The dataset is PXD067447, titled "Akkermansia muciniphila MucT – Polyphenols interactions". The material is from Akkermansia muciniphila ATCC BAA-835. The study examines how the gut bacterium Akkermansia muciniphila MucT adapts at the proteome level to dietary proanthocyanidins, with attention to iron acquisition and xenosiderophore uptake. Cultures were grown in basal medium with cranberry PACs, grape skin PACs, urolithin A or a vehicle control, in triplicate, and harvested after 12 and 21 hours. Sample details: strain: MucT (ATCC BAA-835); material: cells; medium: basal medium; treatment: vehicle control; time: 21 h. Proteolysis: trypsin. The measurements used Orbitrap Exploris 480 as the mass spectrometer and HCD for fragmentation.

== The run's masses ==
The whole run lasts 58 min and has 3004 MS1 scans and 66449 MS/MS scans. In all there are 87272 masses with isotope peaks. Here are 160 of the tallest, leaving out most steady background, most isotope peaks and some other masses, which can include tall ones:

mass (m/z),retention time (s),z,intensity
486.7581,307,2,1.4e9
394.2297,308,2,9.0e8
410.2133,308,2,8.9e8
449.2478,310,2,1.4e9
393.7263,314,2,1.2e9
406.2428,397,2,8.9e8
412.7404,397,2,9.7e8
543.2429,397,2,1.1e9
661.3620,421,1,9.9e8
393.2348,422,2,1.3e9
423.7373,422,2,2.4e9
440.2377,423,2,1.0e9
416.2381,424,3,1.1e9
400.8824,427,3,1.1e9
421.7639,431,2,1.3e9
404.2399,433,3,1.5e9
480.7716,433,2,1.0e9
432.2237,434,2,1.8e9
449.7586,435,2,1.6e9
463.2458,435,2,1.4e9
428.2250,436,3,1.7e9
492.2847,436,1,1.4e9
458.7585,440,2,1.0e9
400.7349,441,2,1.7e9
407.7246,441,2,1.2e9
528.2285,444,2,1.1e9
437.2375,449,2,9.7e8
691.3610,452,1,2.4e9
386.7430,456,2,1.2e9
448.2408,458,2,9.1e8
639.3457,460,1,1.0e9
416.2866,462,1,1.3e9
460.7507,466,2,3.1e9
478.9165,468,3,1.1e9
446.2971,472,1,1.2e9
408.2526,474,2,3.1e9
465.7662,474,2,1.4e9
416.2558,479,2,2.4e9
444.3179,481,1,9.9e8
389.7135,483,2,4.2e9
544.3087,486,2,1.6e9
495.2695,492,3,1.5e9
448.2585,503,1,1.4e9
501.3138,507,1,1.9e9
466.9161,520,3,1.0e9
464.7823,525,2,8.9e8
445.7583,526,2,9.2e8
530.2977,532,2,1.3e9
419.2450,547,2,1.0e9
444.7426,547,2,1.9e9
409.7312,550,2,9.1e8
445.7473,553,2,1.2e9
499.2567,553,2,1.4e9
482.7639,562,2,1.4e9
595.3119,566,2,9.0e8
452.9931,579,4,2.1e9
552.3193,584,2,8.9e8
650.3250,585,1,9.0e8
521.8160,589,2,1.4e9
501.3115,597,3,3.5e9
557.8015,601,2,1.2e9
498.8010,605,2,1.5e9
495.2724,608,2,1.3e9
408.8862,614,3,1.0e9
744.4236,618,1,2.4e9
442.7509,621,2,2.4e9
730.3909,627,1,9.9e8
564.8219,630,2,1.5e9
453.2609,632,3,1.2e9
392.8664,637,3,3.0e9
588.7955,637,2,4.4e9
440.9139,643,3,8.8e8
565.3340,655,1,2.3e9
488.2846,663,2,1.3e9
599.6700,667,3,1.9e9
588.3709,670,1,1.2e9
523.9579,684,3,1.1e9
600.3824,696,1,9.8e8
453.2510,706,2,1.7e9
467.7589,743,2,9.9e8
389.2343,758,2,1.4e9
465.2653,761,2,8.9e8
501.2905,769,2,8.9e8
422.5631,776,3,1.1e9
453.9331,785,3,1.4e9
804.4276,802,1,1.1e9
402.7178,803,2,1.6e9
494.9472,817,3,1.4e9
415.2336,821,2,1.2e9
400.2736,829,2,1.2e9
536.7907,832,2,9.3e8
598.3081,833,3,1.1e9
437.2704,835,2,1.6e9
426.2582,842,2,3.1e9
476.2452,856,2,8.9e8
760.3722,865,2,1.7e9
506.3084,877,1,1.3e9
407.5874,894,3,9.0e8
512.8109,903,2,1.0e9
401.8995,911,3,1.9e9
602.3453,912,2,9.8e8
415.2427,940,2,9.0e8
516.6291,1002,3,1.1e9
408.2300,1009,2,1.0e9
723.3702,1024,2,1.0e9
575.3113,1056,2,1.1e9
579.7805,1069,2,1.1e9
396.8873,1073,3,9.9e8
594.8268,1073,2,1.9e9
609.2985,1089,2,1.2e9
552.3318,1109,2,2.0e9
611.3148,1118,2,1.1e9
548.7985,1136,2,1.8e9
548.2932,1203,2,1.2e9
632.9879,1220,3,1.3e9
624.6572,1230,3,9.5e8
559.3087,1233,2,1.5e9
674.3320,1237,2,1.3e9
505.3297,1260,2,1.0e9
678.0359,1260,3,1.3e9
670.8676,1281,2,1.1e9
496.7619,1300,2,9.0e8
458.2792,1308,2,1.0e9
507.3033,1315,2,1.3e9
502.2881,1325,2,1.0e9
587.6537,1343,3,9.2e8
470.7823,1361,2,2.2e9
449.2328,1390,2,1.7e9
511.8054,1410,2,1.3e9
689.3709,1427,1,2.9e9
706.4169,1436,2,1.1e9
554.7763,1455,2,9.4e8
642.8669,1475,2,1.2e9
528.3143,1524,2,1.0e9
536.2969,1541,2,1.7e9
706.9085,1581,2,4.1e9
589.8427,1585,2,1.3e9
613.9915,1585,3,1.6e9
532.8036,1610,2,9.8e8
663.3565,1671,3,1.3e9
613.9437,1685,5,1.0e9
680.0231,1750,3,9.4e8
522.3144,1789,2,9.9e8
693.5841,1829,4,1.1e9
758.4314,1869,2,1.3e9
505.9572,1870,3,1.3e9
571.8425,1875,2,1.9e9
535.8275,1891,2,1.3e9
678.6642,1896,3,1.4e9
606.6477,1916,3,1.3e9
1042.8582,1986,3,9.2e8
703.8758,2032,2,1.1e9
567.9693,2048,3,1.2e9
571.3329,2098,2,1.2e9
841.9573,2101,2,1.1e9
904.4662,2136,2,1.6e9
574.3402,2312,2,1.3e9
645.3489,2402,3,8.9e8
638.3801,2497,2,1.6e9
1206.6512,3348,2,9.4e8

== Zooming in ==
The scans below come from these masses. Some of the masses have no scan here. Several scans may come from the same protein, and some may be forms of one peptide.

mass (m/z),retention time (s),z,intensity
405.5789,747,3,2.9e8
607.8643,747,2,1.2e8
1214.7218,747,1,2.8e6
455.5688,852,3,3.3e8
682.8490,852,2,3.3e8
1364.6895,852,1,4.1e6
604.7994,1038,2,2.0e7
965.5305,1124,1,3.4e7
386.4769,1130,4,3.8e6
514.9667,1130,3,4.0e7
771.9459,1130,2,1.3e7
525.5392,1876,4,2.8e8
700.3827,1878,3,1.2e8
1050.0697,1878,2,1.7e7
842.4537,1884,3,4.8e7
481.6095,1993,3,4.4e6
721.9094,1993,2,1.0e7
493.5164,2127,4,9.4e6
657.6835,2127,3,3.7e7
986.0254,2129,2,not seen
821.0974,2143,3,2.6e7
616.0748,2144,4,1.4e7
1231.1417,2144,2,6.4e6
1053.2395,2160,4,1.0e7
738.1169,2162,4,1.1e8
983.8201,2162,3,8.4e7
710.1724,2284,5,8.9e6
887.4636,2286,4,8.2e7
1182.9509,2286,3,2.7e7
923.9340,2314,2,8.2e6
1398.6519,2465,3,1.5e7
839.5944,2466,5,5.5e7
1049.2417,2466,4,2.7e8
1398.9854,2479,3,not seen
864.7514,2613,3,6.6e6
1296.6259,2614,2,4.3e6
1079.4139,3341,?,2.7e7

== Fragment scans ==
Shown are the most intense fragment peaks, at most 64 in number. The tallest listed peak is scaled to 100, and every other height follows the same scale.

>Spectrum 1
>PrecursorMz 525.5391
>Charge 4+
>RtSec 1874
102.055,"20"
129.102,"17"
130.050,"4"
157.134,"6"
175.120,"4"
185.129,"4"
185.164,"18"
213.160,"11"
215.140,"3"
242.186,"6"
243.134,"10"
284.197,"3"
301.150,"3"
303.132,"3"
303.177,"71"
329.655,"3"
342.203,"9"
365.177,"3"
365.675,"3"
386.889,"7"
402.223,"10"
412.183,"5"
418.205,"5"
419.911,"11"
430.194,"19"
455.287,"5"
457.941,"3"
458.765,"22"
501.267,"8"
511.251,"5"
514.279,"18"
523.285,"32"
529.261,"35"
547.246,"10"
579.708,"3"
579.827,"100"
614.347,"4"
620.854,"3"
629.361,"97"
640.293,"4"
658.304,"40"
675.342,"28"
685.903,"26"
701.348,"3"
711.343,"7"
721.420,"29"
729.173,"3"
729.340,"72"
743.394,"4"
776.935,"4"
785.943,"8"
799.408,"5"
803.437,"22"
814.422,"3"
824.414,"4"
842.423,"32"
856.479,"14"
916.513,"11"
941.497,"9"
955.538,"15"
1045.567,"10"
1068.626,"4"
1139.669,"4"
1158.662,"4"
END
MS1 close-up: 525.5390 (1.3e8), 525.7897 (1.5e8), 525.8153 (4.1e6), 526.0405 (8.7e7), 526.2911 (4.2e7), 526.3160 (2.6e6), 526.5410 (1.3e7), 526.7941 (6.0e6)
Ranked matches:
  KGDEVEAIVLEIKKEDQR (99%)
Protein: 30S ribosomal protein S1 (Amuc_0247, B2UME1)
Peak annotations:
mz,ion
175.120,y1 +R
303.177,y2 +Q
418.205,y3 +D
547.246,y4 +E
675.342,y5 +K
803.437,y6 +K
402.223,y6(2+)
916.513,y7 +I
458.765,y7(2+)
1045.567,y8 +E
523.285,y8(2+)
579.827,y9(2+) +L
386.889,y9(3+)
629.361,y10(2+) +V
419.911,y10(3+)
685.903,y11(2+) +I
721.420,y12(2+) +A
785.943,y13(2+) +E
301.150,b3 +KGD
430.194,b4 +E
529.261,b5 +V
658.304,b6 +E
329.655,b6(2+)
729.340,b7 +A
365.177,b7(2+)
842.423,b8 +I
941.497,b9 +V
514.279,y8-18(2+)
620.854,y10-17(2+)
776.935,y13-18(2+)
412.183,b4-18
511.251,b5-18
640.293,b6-18
824.414,b8-18
501.267,a5
701.348,a7
157.134,int AI-28
185.129,int AI
185.164,int IV-28
213.160,int IV
215.140,int LE-28
242.186,int IK
243.134,int LE
284.197,int AIV
342.203,int VLE
455.287,int IVLE
102.055,E immonium

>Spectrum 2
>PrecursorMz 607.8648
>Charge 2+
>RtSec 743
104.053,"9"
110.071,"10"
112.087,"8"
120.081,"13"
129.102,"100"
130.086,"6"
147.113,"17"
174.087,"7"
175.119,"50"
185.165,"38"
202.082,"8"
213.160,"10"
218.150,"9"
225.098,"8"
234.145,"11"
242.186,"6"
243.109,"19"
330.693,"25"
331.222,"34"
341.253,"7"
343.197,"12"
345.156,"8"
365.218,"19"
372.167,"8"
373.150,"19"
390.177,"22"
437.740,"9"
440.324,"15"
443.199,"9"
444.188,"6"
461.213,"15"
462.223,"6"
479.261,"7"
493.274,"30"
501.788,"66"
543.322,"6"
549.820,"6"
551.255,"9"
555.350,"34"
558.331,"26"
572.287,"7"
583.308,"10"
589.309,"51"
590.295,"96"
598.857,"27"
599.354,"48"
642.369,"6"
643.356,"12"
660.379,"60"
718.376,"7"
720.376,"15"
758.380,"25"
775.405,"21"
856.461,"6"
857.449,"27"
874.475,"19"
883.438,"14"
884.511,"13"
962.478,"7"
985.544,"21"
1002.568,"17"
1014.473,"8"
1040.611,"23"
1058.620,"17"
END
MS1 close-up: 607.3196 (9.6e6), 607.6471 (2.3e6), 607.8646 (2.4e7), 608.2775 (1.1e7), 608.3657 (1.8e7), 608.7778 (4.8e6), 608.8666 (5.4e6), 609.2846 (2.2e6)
Ranked matches:
  VIKVDSIERR (99%)
Protein: 30S ribosomal protein S1 (Amuc_0247, B2UME1)
Peak annotations:
mz,ion
175.119,y1 +R
331.222,y2 +R
660.379,y5 +SIE
330.693,y5(2+)
775.405,y6 +D
874.475,y7 +V
437.740,y7(2+)
1002.568,y8 +K
501.788,y8(2+)
558.331,y9(2+) +I
213.160,b2 +VI
341.253,b3 +K
440.324,b4 +V
555.350,b5 +D
884.511,b8 +SIE
1040.611,b9 +R
643.356,y5-17
758.380,y6-17
856.461,y7-18
857.449,y7-17
985.544,y8-17
493.274,y8-17(2+)
549.820,y9-17(2+)
185.165,a2
598.857,parent-18(2+)
599.354,parent-17(2+)
242.186,int IK
343.197,int KVD
112.087,R-17 immonium

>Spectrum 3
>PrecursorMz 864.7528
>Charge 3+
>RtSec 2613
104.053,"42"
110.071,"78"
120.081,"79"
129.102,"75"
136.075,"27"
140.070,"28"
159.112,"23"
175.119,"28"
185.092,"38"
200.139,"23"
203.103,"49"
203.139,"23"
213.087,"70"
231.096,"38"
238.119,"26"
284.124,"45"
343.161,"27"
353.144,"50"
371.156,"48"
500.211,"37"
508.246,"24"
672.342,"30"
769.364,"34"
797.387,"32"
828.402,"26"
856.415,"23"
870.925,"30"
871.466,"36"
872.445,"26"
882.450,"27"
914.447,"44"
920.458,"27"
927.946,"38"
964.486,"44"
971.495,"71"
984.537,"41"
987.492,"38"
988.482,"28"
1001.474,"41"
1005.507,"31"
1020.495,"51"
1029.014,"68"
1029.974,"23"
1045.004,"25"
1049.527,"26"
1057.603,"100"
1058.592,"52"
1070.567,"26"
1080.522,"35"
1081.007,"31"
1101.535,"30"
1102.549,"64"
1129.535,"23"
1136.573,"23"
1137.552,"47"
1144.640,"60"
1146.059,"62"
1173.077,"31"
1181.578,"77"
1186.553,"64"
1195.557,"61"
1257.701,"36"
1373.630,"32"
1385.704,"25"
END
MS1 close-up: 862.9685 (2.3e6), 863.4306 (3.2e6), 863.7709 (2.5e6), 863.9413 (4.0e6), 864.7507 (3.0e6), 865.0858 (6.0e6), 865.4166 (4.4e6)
Ranked matches:
  ETASFEALRPSSDMVGLEHAFNLA (90%)
Protein: 30S ribosomal protein S1 (Amuc_0247, B2UME1)
Peak annotations:
mz,ion
203.139,y2 +LA
672.342,y6
971.495,y9 +GLE
1070.567,y10 +V
872.445,y16(2+)
964.486,y18(2+) +AL
1029.014,y19(2+) +E
1146.059,y21(2+) +SF
1181.578,y22(2+) +A
231.096,b2 +ET
1005.507,b9
1102.549,b10 +P
1195.557,b22(2+)
920.458,y17-17(2+)
1137.552,y21-17(2+)
1173.077,y22-17(2+)
213.087,b2-18
284.124,b3-18
371.156,b4-18
987.492,b9-18
988.482,b9-17
1373.630,b13-18
1020.495,b19-18(2+)
1129.535,b21-18(2+)
1186.553,b22-18(2+)
203.103,a2
185.092,int PS
104.053,M immonium
110.071,H immonium
120.081,F immonium

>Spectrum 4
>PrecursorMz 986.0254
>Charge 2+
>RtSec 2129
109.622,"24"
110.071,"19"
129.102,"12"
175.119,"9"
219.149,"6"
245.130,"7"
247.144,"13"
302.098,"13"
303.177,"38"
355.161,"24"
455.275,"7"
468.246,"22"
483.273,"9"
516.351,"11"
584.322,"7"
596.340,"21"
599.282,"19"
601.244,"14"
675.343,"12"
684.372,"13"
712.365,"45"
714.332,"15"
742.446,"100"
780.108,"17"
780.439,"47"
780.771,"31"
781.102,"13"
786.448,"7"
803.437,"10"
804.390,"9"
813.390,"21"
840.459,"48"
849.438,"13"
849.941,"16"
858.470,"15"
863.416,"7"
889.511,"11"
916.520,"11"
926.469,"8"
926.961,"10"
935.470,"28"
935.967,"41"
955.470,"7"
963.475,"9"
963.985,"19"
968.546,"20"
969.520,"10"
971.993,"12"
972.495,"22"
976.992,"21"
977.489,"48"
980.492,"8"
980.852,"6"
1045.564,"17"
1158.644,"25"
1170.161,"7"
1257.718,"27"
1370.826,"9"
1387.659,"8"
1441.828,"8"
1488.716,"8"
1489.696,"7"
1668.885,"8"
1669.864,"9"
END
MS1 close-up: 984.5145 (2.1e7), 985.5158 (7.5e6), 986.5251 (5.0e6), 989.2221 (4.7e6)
Compared with scan 1, this peptide measures about 128.09 Da lighter. The peaks in common include that scan's y1, y2, y5, y6, y7 and y8. Moved by the same mass: that scan's b4 to 302.098 (b3 here), b7 to 601.244 (b6 here), b8 to 714.332 (b7 here), b9 to 813.390 (b8 here).
Ranked matches:
  GDEVEAIVLEIKKEDQR (99%)
Protein: 30S ribosomal protein S1 (Amuc_0247, B2UME1)
Peak annotations:
mz,ion
175.119,y1 +R
303.177,y2 +Q
675.343,y5 +KED
803.437,y6 +K
916.520,y7 +I
1045.564,y8 +E
1158.644,y9 +L
1257.718,y10 +V
1441.828,y12 +AI
302.098,b3 +GDE
601.244,b6 +VEA
714.332,b7 +I
813.390,b8 +V
926.469,b9 +L
1668.885,b15

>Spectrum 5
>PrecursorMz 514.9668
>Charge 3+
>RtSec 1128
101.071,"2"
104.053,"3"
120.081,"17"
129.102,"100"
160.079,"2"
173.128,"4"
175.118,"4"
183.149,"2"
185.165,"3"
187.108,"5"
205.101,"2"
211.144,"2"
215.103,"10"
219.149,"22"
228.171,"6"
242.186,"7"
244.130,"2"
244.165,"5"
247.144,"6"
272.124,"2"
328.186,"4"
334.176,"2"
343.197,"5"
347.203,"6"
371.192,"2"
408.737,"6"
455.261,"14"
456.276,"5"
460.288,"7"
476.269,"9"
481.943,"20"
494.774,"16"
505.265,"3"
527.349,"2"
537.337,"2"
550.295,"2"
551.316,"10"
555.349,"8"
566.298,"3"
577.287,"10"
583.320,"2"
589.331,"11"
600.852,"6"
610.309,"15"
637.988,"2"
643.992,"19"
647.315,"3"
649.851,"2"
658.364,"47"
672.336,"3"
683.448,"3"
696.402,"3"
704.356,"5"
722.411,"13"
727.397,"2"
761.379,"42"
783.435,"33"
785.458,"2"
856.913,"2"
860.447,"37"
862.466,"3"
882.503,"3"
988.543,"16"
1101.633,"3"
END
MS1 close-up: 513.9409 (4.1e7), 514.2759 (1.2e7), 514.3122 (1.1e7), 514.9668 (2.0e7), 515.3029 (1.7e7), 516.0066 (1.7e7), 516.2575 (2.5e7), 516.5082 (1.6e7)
Ranked matches:
  VKDVIKVGDEITAR (99%)
Protein: 30S ribosomal protein S1 (Amuc_0247, B2UME1)
Peak annotations:
mz,ion
175.118,y1 +R
347.203,y3 +TA
460.288,y4 +I
589.331,y5 +E
704.356,y6 +D
761.379,y7 +G
860.447,y8 +V
988.543,y9 +K
494.774,y9(2+)
1101.633,y10 +I
551.316,y10(2+)
600.852,y11(2+) +V
658.364,y12(2+) +D
722.411,y13(2+) +K
481.943,y13(3+)
228.171,b2 +VK
343.197,b3 +D
555.349,b5 +VI
683.448,b6 +K
649.851,y12-17(2+)
211.144,b2-17
537.337,b5-18
187.108,int DV-28
215.103,int DV
242.186,int IK
244.130,int KD
272.124,int VGD
328.186,int DVI
Looks chimeric with: FVSLQPNPK, charge 2, m/z 515.29; its peaks: y2 244.165, b2 247.144, b3 334.176, y4 455.261, y5 583.320, y6 696.402, y7 783.435, y8 882.503

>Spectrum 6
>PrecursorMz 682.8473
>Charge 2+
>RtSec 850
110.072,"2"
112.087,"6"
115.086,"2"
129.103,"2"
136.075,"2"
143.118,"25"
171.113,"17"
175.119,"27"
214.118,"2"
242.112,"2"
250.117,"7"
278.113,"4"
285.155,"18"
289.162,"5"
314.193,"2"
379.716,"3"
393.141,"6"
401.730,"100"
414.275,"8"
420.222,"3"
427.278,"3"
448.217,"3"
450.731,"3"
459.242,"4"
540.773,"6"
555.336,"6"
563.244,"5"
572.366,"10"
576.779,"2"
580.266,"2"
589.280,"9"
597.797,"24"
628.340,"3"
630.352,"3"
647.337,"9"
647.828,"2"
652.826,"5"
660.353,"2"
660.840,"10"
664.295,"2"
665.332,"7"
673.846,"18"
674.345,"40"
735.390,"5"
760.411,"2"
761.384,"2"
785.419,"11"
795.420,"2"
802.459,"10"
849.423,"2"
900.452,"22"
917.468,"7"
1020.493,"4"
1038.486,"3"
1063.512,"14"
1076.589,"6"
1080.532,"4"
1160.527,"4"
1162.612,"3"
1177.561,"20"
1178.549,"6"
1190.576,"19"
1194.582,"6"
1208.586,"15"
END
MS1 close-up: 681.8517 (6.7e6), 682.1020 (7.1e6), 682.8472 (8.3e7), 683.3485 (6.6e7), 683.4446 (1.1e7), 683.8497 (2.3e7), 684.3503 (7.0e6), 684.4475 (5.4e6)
Ranked matches:
  AVNYDTEQLRR (99%)
Protein: 30S ribosomal protein S1 (Amuc_0247, B2UME1)
Peak annotations:
mz,ion
175.119,y1 +R
572.366,y4 +QLR
802.459,y6 +TE
401.730,y6(2+)
459.242,y7(2+) +D
1080.532,y8 +Y
540.773,y8(2+)
1194.582,y9 +N
597.797,y9(2+)
171.113,b2 +AV
285.155,b3 +N
448.217,b4 +Y
563.244,b5 +D
664.295,b6 +T
1190.576,b10
314.193,y2-17
427.278,y3-17
555.336,y4-17
785.419,y6-17
900.452,y7-17
450.731,y7-17(2+)
1063.512,y8-17
1177.561,y9-17
589.280,y9-17(2+)
143.118,a2
420.222,a4
673.846,parent-18(2+)
214.118,int VN
250.117,int NY-28
278.113,int NY
393.141,int NYD
112.087,R-17 immonium
136.075,Y immonium

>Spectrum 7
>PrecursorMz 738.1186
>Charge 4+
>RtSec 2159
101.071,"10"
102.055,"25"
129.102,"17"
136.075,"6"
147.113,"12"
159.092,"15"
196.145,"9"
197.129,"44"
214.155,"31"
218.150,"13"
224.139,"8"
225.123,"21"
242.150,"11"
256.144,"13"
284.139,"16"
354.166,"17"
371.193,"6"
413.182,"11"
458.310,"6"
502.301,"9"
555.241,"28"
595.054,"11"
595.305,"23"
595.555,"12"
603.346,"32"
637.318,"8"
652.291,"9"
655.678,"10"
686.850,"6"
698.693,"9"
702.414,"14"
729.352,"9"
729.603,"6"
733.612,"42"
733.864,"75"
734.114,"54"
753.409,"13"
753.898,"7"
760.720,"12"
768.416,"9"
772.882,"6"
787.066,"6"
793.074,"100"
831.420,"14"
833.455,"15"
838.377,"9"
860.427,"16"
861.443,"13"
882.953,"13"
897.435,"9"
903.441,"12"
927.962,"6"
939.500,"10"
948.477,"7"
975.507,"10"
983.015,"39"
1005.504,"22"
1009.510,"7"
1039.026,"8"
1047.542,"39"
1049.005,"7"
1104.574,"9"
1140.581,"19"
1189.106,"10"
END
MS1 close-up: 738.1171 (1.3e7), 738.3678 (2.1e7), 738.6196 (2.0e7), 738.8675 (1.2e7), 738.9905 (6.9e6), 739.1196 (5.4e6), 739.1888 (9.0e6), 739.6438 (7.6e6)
Ranked matches:
  QLESDPWESINDRFKVGDMVTGQVAK (99%)
Protein: 30S ribosomal protein S1 (Amuc_0247, B2UME1)
Peak annotations:
mz,ion
147.113,y1 +K
218.150,y2 +A
502.301,y5 +GQV
603.346,y6 +T
702.414,y7 +V
833.455,y8 +M
948.477,y9 +D
1005.504,y10 +G
1104.574,y11 +V
768.416,y14(2+) +RFK
882.953,y16(2+) +ND
939.500,y17(2+) +I
983.015,y18(2+) +S
655.678,y18(3+)
1047.542,y19(2+) +E
698.693,y19(3+)
1140.581,y20(2+) +W
760.720,y20(3+)
1189.106,y21(2+) +P
793.074,y21(3+)
831.420,y22(3+) +D
860.427,y23(3+) +S
903.441,y24(3+) +E
242.150,b2 +QL
371.193,b3 +E
129.102,y1-18
1039.026,y19-17(2+)
224.139,b2-18
225.123,b2-17
354.166,b3-17
555.241,b5-18
652.291,b6-18
838.377,b7-18
101.071,a1
214.155,a2
733.612,parent-18(4+)
733.864,parent-17(4+)
256.144,int PW-28
284.139,int PW
413.182,int PWE
102.055,E immonium
159.092,W immonium
734.114,parent-17(4+)+i

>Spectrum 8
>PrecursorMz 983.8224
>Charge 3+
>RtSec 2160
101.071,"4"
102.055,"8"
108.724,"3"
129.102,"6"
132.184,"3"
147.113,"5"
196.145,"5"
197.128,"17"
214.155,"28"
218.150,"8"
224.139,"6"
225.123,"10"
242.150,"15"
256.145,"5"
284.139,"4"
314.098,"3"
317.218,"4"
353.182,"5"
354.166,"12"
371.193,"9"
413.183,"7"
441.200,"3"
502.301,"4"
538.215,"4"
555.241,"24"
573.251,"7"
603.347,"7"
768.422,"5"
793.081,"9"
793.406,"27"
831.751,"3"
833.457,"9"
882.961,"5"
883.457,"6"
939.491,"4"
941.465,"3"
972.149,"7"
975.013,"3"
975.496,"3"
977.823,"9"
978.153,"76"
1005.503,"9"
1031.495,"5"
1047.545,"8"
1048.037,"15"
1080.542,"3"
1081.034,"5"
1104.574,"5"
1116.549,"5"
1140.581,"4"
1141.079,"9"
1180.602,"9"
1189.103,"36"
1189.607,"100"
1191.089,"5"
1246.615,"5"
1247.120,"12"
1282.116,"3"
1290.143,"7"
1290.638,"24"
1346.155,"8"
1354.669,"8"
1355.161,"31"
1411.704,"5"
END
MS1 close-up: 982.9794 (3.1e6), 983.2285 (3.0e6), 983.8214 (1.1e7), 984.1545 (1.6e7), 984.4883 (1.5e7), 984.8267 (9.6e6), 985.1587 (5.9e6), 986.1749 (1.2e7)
Same neutral mass as scan 7, in a different charge state and at about the same time. The peaks in common include that scan's y10, y11, y14(2+), y16(2+), y17(2+), y19(2+), y20(2+) and y21(2+).
Ranked matches:
  QLESDPWESINDRFKVGDMVTGQVAK (99%)
Protein: 30S ribosomal protein S1 (Amuc_0247, B2UME1)
Peak annotations:
mz,ion
147.113,y1 +K
218.150,y2 +A
317.218,y3 +V
502.301,y5 +GQ
603.347,y6 +T
833.457,y8 +MV
1005.503,y10 +GD
1104.574,y11 +V
768.422,y14(2+) +RFK
882.961,y16(2+) +ND
939.491,y17(2+) +I
1047.545,y19(2+) +ES
1140.581,y20(2+) +W
1189.103,y21(2+) +P
1246.615,y22(2+) +D
1290.143,y23(2+) +S
242.150,b2 +QL
371.193,b3 +E
573.251,b5 +SD
129.102,y1-18
224.139,b2-18
225.123,b2-17
353.182,b3-18
354.166,b3-17
441.200,b4-17
555.241,b5-18
101.071,a1
214.155,a2
977.823,parent-18(3+)
978.153,parent-17(3+)
256.145,int PW-28
284.139,int PW
413.183,int PWE
102.055,E immonium
883.457,y16(2+)+i
1048.037,y19(2+)+i
1141.079,y20(2+)+i
1189.607,y21(2+)+i
1247.120,y22(2+)+i

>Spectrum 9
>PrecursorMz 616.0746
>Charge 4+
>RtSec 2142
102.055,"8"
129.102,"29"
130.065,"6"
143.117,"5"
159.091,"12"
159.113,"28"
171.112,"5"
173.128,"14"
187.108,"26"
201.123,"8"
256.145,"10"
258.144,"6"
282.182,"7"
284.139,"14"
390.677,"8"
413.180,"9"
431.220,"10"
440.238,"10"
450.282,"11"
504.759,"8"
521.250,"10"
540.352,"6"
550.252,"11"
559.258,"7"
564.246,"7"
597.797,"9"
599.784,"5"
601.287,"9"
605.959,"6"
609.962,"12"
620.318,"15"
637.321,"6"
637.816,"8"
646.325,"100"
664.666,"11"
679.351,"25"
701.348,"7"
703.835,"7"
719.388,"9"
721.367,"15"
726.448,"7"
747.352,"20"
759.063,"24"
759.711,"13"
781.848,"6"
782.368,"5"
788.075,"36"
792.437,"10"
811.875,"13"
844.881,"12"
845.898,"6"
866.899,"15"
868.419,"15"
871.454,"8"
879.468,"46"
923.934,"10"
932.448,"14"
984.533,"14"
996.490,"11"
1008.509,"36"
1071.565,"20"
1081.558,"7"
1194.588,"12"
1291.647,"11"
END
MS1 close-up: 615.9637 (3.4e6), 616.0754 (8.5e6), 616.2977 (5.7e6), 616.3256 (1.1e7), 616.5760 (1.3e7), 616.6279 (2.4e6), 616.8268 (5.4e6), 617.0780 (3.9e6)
Ranked matches:
  VSLGIKQLESDPWESINDRFK (99%)
Protein: 30S ribosomal protein S1 (Amuc_0247, B2UME1)
Peak annotations:
mz,ion
450.282,y3 +RFK
679.351,y5 +ND
792.437,y6 +I
879.468,y7 +S
440.238,y7(2+)
1008.509,y8 +E
504.759,y8(2+)
1194.588,y9 +W
597.797,y9(2+)
1291.647,y10 +P
646.325,y10(2+)
431.220,y10(3+)
703.835,y11(2+) +D
747.352,y12(2+) +S
811.875,y13(2+) +E
868.419,y14(2+) +L
932.448,y15(2+) +Q
996.490,y16(2+) +K
664.666,y16(3+)
1081.558,y18(2+) +GI
721.367,y18(3+)
759.063,y19(3+) +L
788.075,y20(3+) +S
187.108,b2 +VS
726.448,b7
129.102,y1-18
637.321,y10-18(2+)
637.816,y10-17(2+)
923.934,y15-17(2+)
282.182,b3-18
159.113,a2
143.117,int LG-28
171.112,int LG
173.128,int SL-28
201.123,int SL
256.145,int PW-28
258.144,int SLG
284.139,int PW
413.180,int PWE
102.055,E immonium
159.091,W immonium

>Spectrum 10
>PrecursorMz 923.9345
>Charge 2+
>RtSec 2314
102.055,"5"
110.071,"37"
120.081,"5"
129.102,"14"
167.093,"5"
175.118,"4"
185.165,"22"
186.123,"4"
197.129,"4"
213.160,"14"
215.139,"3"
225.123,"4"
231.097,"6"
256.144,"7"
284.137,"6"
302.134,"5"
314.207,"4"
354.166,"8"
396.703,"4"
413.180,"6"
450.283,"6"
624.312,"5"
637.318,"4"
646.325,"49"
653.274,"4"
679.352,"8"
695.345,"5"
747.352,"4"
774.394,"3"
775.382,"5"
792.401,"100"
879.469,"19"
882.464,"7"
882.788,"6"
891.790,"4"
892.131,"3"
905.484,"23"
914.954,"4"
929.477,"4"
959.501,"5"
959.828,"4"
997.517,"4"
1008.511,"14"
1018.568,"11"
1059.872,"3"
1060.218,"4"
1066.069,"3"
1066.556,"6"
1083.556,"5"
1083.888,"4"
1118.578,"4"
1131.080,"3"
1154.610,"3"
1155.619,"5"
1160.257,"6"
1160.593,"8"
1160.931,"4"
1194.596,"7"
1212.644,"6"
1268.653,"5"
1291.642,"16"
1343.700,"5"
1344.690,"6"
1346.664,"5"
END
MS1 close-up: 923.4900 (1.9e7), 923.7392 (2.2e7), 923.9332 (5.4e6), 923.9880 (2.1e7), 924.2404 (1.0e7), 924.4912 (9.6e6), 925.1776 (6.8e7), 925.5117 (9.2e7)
Against scan 9, this peptide measures about 614.41 Da lighter. Shared peaks include scan 9's y3, y5, y7, y8, y9, y10, y10(2+) and y12(2+).
Ranked matches:
  [Gln->pyro-Glu]-QLESDPWESINDRFK (99%)
Protein: 30S ribosomal protein S1 (Amuc_0247, B2UME1)
Peak annotations:
mz,ion
450.283,y3 +RFK
679.352,y5 +ND
879.469,y7 +SI
1008.511,y8 +E
1194.596,y9 +W
1291.642,y10 +P
646.325,y10(2+)
747.352,y12(2+) +SD
225.123,b2 +[Gln->pyro-Glu]-QL
354.166,b3 +E
653.274,b6 +SDP
129.102,y1-18
637.318,y10-18(2+)
197.129,a2
413.180,int PWE
102.055,E immonium
120.081,F immonium
Looks chimeric with: VLTEASTLGKTDTLEGFKENVIMGHLIPAGTGFSR, charge 4, m/z 923.24; its peaks: y1 175.118, b2 213.160, b3 314.207, y6 624.312, y7 695.345, y8 792.401, y9 905.484, y10 1018.568, y11 1155.619, y12 1212.644

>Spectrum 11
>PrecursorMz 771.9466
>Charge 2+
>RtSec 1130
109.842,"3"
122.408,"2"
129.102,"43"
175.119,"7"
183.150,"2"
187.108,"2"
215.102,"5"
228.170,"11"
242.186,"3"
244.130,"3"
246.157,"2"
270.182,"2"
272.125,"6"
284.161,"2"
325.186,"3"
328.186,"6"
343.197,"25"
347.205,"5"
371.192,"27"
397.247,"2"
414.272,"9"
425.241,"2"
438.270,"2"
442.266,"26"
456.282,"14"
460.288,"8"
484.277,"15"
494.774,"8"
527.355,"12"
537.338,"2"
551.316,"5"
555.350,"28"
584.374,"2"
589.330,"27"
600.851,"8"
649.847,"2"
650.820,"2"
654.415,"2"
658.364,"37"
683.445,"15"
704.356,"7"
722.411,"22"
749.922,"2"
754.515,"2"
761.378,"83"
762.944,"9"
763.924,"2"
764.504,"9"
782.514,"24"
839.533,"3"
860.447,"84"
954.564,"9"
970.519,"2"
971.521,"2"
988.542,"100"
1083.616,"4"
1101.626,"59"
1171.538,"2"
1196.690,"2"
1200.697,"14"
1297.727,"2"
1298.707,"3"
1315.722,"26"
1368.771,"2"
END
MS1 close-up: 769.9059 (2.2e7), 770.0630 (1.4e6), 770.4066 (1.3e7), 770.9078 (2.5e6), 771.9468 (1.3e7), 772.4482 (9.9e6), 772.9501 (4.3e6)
Same neutral mass as scan 5, at another charge and at about the same time. Shared peaks include scan 5's y8, y9, y9(2+), y10, y10(2+), y11(2+), y12(2+) and y13(2+).
Ranked matches:
  VKDVIKVGDEITAR (99%)
Protein: 30S ribosomal protein S1 (Amuc_0247, B2UME1)
Peak annotations:
mz,ion
175.119,y1 +R
246.157,y2 +A
347.205,y3 +T
460.288,y4 +I
589.330,y5 +E
704.356,y6 +D
761.378,y7 +G
860.447,y8 +V
988.542,y9 +K
494.774,y9(2+)
1101.626,y10 +I
551.316,y10(2+)
1200.697,y11 +V
600.851,y11(2+)
1315.722,y12 +D
658.364,y12(2+)
722.411,y13(2+) +K
228.170,b2 +VK
343.197,b3 +D
442.266,b4 +V
555.350,b5 +I
683.445,b6 +K
782.514,b7 +V
839.533,b8 +G
954.564,b9 +D
1196.690,b11 +EI
1297.727,b12 +T
1368.771,b13 +A
971.521,y9-17
649.847,y12-17(2+)
325.186,b3-18
425.241,b4-17
537.338,b5-18
764.504,b7-18
414.272,a4
527.355,a5
754.515,a7
762.944,parent-18(2+)
187.108,int DV-28
215.102,int DV
242.186,int IK
244.130,int KD
272.125,int VGD
328.186,int DVI
456.282,int KDVI

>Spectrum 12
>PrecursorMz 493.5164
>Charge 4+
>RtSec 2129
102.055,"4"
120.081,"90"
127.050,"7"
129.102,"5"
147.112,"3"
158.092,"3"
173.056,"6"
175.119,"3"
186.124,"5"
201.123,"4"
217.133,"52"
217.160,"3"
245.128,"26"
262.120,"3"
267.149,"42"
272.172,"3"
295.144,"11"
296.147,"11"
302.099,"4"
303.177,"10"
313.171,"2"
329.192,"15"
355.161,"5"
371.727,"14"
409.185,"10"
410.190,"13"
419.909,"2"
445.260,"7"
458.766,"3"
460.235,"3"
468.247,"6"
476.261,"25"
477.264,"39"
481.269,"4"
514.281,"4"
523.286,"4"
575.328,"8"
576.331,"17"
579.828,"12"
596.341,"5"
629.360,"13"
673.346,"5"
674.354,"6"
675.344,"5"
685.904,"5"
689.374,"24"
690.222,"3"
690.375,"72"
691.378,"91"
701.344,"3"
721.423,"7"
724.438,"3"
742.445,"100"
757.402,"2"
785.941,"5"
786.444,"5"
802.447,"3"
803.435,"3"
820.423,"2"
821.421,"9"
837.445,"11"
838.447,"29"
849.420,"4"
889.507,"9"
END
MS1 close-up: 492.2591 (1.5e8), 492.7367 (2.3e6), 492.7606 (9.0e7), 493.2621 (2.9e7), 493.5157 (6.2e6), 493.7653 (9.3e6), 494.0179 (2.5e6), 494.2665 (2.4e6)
The same neutral mass as scan 4, at another charge and at about the same time. Shared peaks include that scan's b3, y1, y2, y5 and y6.
Ranked matches:
  GDEVEAIVLEIKKEDQR (90%)
Protein: 30S ribosomal protein S1 (Amuc_0247, B2UME1)
Peak annotations:
mz,ion
175.119,y1 +R
303.177,y2 +Q
675.344,y5 +KED
803.435,y6 +K
458.766,y7(2+) +I
523.286,y8(2+) +E
579.828,y9(2+) +L
629.360,y10(2+) +V
419.909,y10(3+)
685.904,y11(2+) +I
721.423,y12(2+) +A
785.941,y13(2+) +E
173.056,b2 +GD
302.099,b3 +E
158.092,y1-17
514.281,y8-18(2+)
102.055,E immonium
786.444,y13(2+)+i
Looks chimeric with: FFNVFGPR, charge 2, m/z 492.26; its peaks: y2 272.172, b2 295.144, y3 329.192, b3 409.185, y4 476.261, y5 575.328, y6 689.374

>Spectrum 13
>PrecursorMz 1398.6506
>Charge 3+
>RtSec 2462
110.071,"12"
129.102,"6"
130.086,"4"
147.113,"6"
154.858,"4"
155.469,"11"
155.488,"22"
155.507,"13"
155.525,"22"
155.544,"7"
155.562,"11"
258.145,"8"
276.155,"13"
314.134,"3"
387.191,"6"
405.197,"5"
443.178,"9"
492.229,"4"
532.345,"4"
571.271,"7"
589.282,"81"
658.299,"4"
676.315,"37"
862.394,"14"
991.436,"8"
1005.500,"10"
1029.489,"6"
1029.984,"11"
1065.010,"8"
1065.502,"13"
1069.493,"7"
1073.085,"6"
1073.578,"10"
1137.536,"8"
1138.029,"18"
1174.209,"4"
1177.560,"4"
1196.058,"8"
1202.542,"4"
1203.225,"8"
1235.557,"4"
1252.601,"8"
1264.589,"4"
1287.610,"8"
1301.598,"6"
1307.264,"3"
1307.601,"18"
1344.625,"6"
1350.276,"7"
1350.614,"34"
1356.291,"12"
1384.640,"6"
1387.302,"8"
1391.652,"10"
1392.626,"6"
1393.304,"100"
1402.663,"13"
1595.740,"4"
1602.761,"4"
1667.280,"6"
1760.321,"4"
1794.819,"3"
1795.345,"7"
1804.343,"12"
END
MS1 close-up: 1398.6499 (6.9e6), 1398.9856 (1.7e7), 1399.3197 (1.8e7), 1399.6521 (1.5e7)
Ranked matches:
  ETASFEALRPSSDMVGLEHAFNLATRENEEWSPSEEK (90%)
Protein: 30S ribosomal protein S1 (Amuc_0247, B2UME1)
Peak annotations:
mz,ion
147.113,y1 +K
276.155,y2 +E
405.197,y3 +E
492.229,y4 +S
589.282,y5 +P
676.315,y6 +S
862.394,y7 +W
991.436,y8 +E
1005.500,b9
1391.652,b13
1029.489,b19(2+)
1065.010,b20(2+) +A
1287.610,b24(2+)
129.102,y1-18
130.086,y1-17
258.145,y2-18
387.191,y3-18
571.271,y5-18
658.299,y6-18
1794.819,b32-17(2+)
314.134,int PSE
443.178,int PSEE
110.071,H immonium
1029.984,b19(2+)+i

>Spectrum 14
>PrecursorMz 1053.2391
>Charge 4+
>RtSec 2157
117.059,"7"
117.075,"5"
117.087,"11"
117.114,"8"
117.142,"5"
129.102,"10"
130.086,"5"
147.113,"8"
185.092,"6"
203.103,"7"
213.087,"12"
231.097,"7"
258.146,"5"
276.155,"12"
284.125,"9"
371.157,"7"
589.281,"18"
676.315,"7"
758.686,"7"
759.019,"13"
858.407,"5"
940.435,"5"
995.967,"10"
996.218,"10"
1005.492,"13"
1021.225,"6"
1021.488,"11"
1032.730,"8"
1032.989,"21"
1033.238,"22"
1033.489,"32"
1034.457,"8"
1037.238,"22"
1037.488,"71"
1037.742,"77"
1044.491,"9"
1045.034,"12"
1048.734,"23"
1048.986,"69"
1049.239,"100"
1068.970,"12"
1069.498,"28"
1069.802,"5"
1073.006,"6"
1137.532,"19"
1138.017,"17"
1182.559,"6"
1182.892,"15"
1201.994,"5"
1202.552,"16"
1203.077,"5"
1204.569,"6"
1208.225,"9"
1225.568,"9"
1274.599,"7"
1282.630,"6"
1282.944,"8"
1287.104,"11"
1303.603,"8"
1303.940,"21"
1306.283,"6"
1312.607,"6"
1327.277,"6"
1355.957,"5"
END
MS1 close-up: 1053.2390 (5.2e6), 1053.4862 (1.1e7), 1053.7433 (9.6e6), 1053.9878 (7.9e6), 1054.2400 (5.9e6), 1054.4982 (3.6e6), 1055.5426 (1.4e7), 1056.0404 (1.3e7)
Against scan 13, this peptide measures about 16.00 Da heavier. Shared peaks include that scan's b9, y1, y2, y5 and y6. Shifted by that mass, divided by the ion's charge: that scan's b19(2+) to 1037.488, b20(2+) to 1073.006.
Ranked matches:
  ETASFEALRPSSDM[Oxidation]VGLEHAFNLATRENEEWSPSEEK (90%)
Protein: 30S ribosomal protein S1 (Amuc_0247, B2UME1)
Peak annotations:
mz,ion
147.113,y1 +K
276.155,y2 +E
203.103,y3(2+) +E
589.281,y5 +PS
676.315,y6 +S
1033.489,y17(2+)
1137.532,y19(2+) +HA
758.686,y19(3+)
1287.104,y22(2+) +GLE
858.407,y22(3+)
940.435,y24(3+) +M[Oxidation]V
1182.559,y31(3+)
1225.568,y32(3+) +E
1274.599,y33(3+) +F
1303.603,y34(3+) +S
1327.277,y35(3+) +A
231.097,b2 +ET
1005.492,b9
1037.488,b19(2+)
1073.006,b20(2+) +A
129.102,y1-18
130.086,y1-17
258.146,y2-18
213.087,b2-18
284.125,b3-18
371.157,b4-18
1138.017,b21-17(2+)
1037.238,parent-64(4+)
1048.734,parent-18(4+)
1048.986,parent-17(4+)
185.092,int PS
759.019,y19(3+)+i
1049.239,parent-17(4+)+i
1182.892,y31(3+)+i
1303.940,y34(3+)+i

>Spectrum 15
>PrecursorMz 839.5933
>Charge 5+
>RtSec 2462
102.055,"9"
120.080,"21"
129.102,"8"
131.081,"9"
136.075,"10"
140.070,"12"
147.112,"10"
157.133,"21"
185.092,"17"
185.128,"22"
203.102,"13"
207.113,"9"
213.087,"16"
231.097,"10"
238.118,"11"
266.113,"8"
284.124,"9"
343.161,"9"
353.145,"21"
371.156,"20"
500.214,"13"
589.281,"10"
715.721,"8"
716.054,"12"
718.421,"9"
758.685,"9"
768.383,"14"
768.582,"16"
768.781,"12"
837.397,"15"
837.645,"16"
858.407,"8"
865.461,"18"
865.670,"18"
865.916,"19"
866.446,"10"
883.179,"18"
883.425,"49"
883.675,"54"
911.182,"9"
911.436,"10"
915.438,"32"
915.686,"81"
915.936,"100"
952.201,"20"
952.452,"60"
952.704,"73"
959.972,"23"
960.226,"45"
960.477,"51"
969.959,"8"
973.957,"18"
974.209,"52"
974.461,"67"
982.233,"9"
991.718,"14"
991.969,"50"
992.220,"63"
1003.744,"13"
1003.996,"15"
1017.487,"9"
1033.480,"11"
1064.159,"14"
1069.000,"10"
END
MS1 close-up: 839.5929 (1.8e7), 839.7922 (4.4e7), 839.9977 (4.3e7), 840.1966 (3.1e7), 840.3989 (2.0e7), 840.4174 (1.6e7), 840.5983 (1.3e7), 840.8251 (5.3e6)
Against scan 14, the neutral mass is about 16.00 Da lighter. The peaks in common include that scan's b2, y1, y3(2+), y5, y17(2+), y19(3+) and y22(3+).
Ranked matches:
  ETASFEALRPSSDMVGLEHAFNLATRENEEWSPSEEK (60%)
Protein: 30S ribosomal protein S1 (Amuc_0247, B2UME1), if the peptide is right
Peak annotations:
mz,ion
147.112,y1 +K
203.102,y3(2+) +EE
589.281,y5 +PS
1033.480,y17(2+)
1069.000,y18(2+) +A
758.685,y19(3+) +H
858.407,y22(3+) +GLE
231.097,b2 +ET
129.102,y1-18
213.087,b2-18
284.124,b3-18
371.156,b4-18
102.055,a1
120.080,F immonium

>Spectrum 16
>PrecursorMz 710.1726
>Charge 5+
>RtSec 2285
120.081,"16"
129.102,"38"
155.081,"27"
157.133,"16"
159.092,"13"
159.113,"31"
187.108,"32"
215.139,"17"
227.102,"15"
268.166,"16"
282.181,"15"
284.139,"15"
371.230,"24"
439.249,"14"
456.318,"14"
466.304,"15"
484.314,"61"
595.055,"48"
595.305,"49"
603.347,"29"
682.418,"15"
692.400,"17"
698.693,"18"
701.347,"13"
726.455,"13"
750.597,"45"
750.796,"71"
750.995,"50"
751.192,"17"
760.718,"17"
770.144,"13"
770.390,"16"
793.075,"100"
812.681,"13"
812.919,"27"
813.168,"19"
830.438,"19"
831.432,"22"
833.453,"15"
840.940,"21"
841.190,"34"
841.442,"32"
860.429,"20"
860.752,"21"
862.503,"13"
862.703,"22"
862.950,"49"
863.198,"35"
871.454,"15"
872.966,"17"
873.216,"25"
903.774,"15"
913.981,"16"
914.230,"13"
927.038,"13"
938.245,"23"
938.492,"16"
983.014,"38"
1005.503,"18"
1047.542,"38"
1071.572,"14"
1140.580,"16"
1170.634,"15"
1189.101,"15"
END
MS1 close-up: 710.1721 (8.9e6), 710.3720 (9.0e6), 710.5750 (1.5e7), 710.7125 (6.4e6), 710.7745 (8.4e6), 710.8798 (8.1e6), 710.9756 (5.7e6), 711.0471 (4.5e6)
Against scan 8, the neutral mass is about 597.38 Da heavier. Recurring here: that scan's y6, y8, y10, y19(2+), y20(2+) and y21(2+). Shifted by that mass: scan 8's b5 to 1170.634 (b11 here).
Ranked matches:
  VSLGIKQLESDPWESINDRFKVGDMVTGQVAK (90%)
Protein: 30S ribosomal protein S1 (Amuc_0247, B2UME1)
Peak annotations:
mz,ion
159.113,y3(2+) +VAK
603.347,y6 +TGQ
833.453,y8 +MV
1005.503,y10 +GD
983.014,y18(2+)
1047.542,y19(2+) +E
698.693,y19(3+)
1140.580,y20(2+) +W
760.718,y20(3+)
1189.101,y21(2+) +P
793.075,y21(3+)
860.429,y23(3+) +SD
187.108,b2 +VS
726.455,b7
1170.634,b11
129.102,y1-18
282.181,b3-18
371.230,int SLGI
120.081,F immonium
159.092,W immonium

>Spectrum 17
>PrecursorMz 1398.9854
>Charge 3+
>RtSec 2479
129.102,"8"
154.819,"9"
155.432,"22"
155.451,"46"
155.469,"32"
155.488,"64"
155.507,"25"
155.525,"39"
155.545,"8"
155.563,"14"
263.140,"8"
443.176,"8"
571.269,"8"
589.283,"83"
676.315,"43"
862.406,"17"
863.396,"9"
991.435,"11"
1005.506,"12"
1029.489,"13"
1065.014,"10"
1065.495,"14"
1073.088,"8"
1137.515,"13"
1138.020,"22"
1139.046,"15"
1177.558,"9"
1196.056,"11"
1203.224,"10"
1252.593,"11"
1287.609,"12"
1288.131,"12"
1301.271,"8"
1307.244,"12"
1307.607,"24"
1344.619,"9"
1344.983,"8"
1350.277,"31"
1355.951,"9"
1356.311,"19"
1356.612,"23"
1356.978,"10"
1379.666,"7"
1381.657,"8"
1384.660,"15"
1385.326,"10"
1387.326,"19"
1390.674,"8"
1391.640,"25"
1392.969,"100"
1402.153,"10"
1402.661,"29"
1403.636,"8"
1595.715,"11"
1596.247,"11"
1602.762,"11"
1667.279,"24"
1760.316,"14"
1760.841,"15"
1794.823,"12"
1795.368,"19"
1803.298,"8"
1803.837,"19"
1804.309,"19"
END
Against scan 13, this peptide measures about 1.00 Da heavier. The peaks in common include that scan's b9, b13, b19(2+), b20(2+), y5, y6, y7 and y8. Moved by the same mass, divided by the ion's charge: that scan's b24(2+) to 1288.131.
Ranked matches:
  ETASFEALRPSSDMVGLEHAFN[Deamidated]LATRENEEWSPSEEK (80%)
Protein: 30S ribosomal protein S1 (Amuc_0247, B2UME1), if the peptide is right
Peak annotations:
mz,ion
589.283,y5
676.315,y6 +S
862.406,y7 +W
991.435,y8 +E
1138.020,y19(2+)
1287.609,y22(2+) +GLE
1402.661,y24(2+) +MV
1595.715,y28(2+)
1005.506,b9
1391.640,b13
1029.489,b19(2+)
1065.014,b20(2+) +A
1196.056,b22(2+) +FN[Deamidated]
1252.593,b23(2+) +L
1288.131,b24(2+) +A
1602.762,b29(2+)
1667.279,b30(2+) +E
1760.316,b31(2+) +W
1803.837,b32(2+) +S
129.102,y1-18
571.269,y5-18
1794.823,b32-18(2+)
1392.969,parent-18(3+)
443.176,int PSEE

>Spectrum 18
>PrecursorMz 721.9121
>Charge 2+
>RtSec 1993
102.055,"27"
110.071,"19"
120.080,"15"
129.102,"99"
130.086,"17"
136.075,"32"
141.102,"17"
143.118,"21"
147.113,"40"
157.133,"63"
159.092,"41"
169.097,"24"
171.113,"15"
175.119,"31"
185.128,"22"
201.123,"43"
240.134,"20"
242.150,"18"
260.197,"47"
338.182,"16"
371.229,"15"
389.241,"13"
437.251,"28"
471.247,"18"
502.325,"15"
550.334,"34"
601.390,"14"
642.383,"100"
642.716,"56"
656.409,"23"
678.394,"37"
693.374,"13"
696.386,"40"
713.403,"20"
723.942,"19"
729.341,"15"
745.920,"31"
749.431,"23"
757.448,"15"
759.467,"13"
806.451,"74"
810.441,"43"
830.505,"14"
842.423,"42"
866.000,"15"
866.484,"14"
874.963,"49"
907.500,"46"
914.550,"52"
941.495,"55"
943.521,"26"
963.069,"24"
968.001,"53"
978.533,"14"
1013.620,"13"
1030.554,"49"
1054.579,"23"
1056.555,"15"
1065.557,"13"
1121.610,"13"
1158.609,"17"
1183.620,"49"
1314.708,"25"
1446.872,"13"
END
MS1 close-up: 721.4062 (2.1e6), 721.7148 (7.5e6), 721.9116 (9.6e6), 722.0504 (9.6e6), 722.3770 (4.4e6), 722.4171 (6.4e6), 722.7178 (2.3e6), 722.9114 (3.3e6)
Compared with scan 1, this peptide measures about 656.32 Da lighter. The peaks in common include that scan's b7, b8 and b9. Moved by the same mass: scan 1's y7 to 260.197 (y2 here), y8 to 389.241 (y3 here).
Ranked matches:
  KGDEVEAIVLEIK (99%)
Protein: 30S ribosomal protein S1 (Amuc_0247, B2UME1)
Peak annotations:
mz,ion
147.113,y1 +K
260.197,y2 +I
389.241,y3 +E
502.325,y4 +L
601.390,y5 +V
914.550,y8 +EAI
1013.620,y9 +V
1314.708,y12 +GDE
729.341,b7
842.423,b8 +I
941.495,b9 +V
471.247,b9(2+)
1054.579,b10 +L
1183.620,b11 +E
129.102,y1-18
130.086,y1-17
371.229,y3-18
169.097,b2-17
713.403,parent-17(2+)
102.055,E immonium
Looks chimeric with: AIDTLKLEGDEATGAQIVYR, charge 3, m/z 721.71; its peaks: y1 175.119, b2 185.128, y2 338.182, y3 437.251, y4 550.334, b6 642.383, y5 678.394, y6 749.431, y7 806.451, y8 907.500, y9 978.533, b10 1056.555

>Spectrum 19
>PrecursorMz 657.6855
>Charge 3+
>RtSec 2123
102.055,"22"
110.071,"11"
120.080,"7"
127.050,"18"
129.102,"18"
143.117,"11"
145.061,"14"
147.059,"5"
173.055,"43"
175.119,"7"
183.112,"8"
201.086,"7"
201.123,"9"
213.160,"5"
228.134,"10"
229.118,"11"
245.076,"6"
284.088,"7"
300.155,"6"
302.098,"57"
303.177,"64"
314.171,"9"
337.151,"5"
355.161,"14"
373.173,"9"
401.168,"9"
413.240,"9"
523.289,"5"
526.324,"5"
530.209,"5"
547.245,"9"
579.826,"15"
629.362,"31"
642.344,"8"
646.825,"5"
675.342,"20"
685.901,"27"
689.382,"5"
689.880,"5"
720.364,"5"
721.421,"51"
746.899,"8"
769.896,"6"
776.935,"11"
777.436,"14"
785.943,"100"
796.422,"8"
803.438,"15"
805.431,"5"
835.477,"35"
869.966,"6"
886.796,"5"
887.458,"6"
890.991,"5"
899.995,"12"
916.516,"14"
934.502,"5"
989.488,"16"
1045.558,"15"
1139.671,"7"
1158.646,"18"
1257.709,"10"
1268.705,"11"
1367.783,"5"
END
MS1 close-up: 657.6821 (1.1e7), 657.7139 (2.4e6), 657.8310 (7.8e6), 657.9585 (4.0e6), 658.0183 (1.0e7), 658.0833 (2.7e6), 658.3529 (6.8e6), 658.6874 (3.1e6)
Same neutral mass as scan 4, at another charge and at about the same time. Recurring here: that scan's y1, y2, y5, y6, y7, y8, y9 and y10.
Ranked matches:
  GDEVEAIVLEIKKEDQR (99%)
Protein: 30S ribosomal protein S1 (Amuc_0247, B2UME1)
Peak annotations:
mz,ion
175.119,y1 +R
303.177,y2 +Q
547.245,y4 +ED
675.342,y5 +K
803.438,y6 +K
916.516,y7 +I
1045.558,y8 +E
523.289,y8(2+)
1158.646,y9 +L
579.826,y9(2+)
1257.709,y10 +V
629.362,y10(2+)
685.901,y11(2+) +I
721.421,y12(2+) +A
785.943,y13(2+) +E
835.477,y14(2+) +V
899.995,y15(2+) +E
173.055,b2 +GD
302.098,b3 +E
401.168,b4 +V
530.209,b5 +E
776.935,y13-18(2+)
890.991,y15-18(2+)
284.088,b3-18
145.061,a2
373.173,a4
201.086,int EA
201.123,int EV-28
213.160,int IV
229.118,int EV
245.076,int DE
300.155,int VEA
314.171,int EAI
413.240,int VEAI
102.055,E immonium
777.436,y13-18(2+)+i

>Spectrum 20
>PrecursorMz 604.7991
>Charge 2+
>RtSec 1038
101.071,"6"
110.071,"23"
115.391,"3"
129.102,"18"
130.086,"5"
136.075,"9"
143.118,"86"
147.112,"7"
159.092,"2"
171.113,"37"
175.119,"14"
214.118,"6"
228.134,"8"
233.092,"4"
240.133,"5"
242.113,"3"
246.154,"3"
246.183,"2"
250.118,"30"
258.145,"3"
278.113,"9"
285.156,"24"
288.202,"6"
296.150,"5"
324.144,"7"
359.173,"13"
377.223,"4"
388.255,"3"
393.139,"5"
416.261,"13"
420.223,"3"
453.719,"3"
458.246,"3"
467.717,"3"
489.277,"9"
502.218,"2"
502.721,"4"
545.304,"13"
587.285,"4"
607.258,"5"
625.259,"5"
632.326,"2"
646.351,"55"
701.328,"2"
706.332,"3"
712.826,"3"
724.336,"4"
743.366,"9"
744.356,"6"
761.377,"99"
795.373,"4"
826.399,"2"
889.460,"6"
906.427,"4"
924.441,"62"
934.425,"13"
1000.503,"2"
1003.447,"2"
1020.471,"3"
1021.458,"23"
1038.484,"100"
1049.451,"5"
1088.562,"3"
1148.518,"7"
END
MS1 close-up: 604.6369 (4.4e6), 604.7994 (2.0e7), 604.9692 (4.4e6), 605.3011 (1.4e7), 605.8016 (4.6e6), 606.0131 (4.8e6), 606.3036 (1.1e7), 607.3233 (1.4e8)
Compared with scan 6, this peptide measures about 156.10 Da lighter. Recurring here: that scan's b2, b3 and y1. Shifted by that mass: scan 6's y4 to 416.261 (y3 here), y6 to 646.351 (y5 here), y8 to 924.441 (y7 here), y9 to 1038.484 (y8 here).
Ranked matches:
  AVNYDTEQLR (99%)
Protein: 30S ribosomal protein S1 (Amuc_0247, B2UME1)
Peak annotations:
mz,ion
175.119,y1 +R
288.202,y2 +L
416.261,y3 +Q
545.304,y4 +E
646.351,y5 +T
761.377,y6 +D
924.441,y7 +Y
1038.484,y8 +N
171.113,b2 +AV
285.156,b3 +N
743.366,y6-18
744.356,y6-17
906.427,y7-18
453.719,y7-18(2+)
1020.471,y8-18
1021.458,y8-17
143.118,a2
214.118,int VN
250.118,int NY-28
278.113,int NY
393.139,int NYD
101.071,Q immonium
136.075,Y immonium

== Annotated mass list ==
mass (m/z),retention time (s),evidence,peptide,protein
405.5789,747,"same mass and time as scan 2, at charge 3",VIKVDSIERR,30S ribosomal protein S1 (B2UME1)
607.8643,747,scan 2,VIKVDSIERR,30S ribosomal protein S1 (B2UME1)
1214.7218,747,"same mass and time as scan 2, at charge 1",VIKVDSIERR,30S ribosomal protein S1 (B2UME1)
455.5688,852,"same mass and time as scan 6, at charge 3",AVNYDTEQLRR,30S ribosomal protein S1 (B2UME1)
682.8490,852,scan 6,AVNYDTEQLRR,30S ribosomal protein S1 (B2UME1)
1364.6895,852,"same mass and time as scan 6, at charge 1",AVNYDTEQLRR,30S ribosomal protein S1 (B2UME1)
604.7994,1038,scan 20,AVNYDTEQLR,30S ribosomal protein S1 (B2UME1)
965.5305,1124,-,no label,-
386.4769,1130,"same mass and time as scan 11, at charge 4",VKDVIKVGDEITAR,30S ribosomal protein S1 (B2UME1)
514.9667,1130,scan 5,VKDVIKVGDEITAR,30S ribosomal protein S1 (B2UME1)
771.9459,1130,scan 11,VKDVIKVGDEITAR,30S ribosomal protein S1 (B2UME1)
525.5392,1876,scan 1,KGDEVEAIVLEIKKEDQR,30S ribosomal protein S1 (B2UME1)
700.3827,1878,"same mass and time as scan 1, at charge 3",KGDEVEAIVLEIKKEDQR,30S ribosomal protein S1 (B2UME1)
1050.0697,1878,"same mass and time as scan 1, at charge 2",KGDEVEAIVLEIKKEDQR,30S ribosomal protein S1 (B2UME1)
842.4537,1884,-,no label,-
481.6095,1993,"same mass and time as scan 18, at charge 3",KGDEVEAIVLEIK,30S ribosomal protein S1 (B2UME1)
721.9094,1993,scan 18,KGDEVEAIVLEIK,30S ribosomal protein S1 (B2UME1)
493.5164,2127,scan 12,GDEVEAIVLEIKKEDQR,30S ribosomal protein S1 (B2UME1)
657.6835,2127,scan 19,GDEVEAIVLEIKKEDQR,30S ribosomal protein S1 (B2UME1)
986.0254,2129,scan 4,GDEVEAIVLEIKKEDQR,30S ribosomal protein S1 (B2UME1)
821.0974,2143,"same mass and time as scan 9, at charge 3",VSLGIKQLESDPWESINDRFK,30S ribosomal protein S1 (B2UME1)
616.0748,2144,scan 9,VSLGIKQLESDPWESINDRFK,30S ribosomal protein S1 (B2UME1)
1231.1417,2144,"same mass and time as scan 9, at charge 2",VSLGIKQLESDPWESINDRFK,30S ribosomal protein S1 (B2UME1)
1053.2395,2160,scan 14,ETASFEALRPSSDM[Oxidation]VGLEHAFNLATRENEEWSPSEEK,30S ribosomal protein S1 (B2UME1)
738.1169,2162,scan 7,QLESDPWESINDRFKVGDMVTGQVAK,30S ribosomal protein S1 (B2UME1)
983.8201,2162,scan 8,QLESDPWESINDRFKVGDMVTGQVAK,30S ribosomal protein S1 (B2UME1)
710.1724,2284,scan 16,VSLGIKQLESDPWESINDRFKVGDMVTGQVAK,30S ribosomal protein S1 (B2UME1)
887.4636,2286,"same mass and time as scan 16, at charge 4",VSLGIKQLESDPWESINDRFKVGDMVTGQVAK,30S ribosomal protein S1 (B2UME1)
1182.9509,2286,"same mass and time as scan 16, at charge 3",VSLGIKQLESDPWESINDRFKVGDMVTGQVAK,30S ribosomal protein S1 (B2UME1)
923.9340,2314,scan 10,[Gln->pyro-Glu]-QLESDPWESINDRFK,30S ribosomal protein S1 (B2UME1)
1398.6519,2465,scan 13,ETASFEALRPSSDMVGLEHAFNLATRENEEWSPSEEK,30S ribosomal protein S1 (B2UME1)
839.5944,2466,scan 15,ETASFEALRPSSDMVGLEHAFNLATRENEEWSPSEEK (uncertain),"30S ribosomal protein S1 (B2UME1), if the peptide is right"
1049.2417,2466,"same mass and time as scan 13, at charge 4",ETASFEALRPSSDMVGLEHAFNLATRENEEWSPSEEK,30S ribosomal protein S1 (B2UME1)
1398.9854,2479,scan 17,ETASFEALRPSSDMVGLEHAFN[Deamidated]LATRENEEWSPSEEK (uncertain),"30S ribosomal protein S1 (B2UME1), if the peptide is right"
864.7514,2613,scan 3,ETASFEALRPSSDMVGLEHAFNLA,30S ribosomal protein S1 (B2UME1)
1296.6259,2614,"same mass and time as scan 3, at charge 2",ETASFEALRPSSDMVGLEHAFNLA,30S ribosomal protein S1 (B2UME1)
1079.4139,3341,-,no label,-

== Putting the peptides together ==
- Scans 1, 2, 3, 4, 5, 6, 7, 8, 9, 10, 11, 12, 13, 14, 16, 18, 19 and 20: 13 peptides of 30S ribosomal protein S1 (Amuc_0247, B2UME1). These scans cover residues 405-454, 485-508 and 515-562 of its 562 residues. Scans 15 and 17 may belong here too.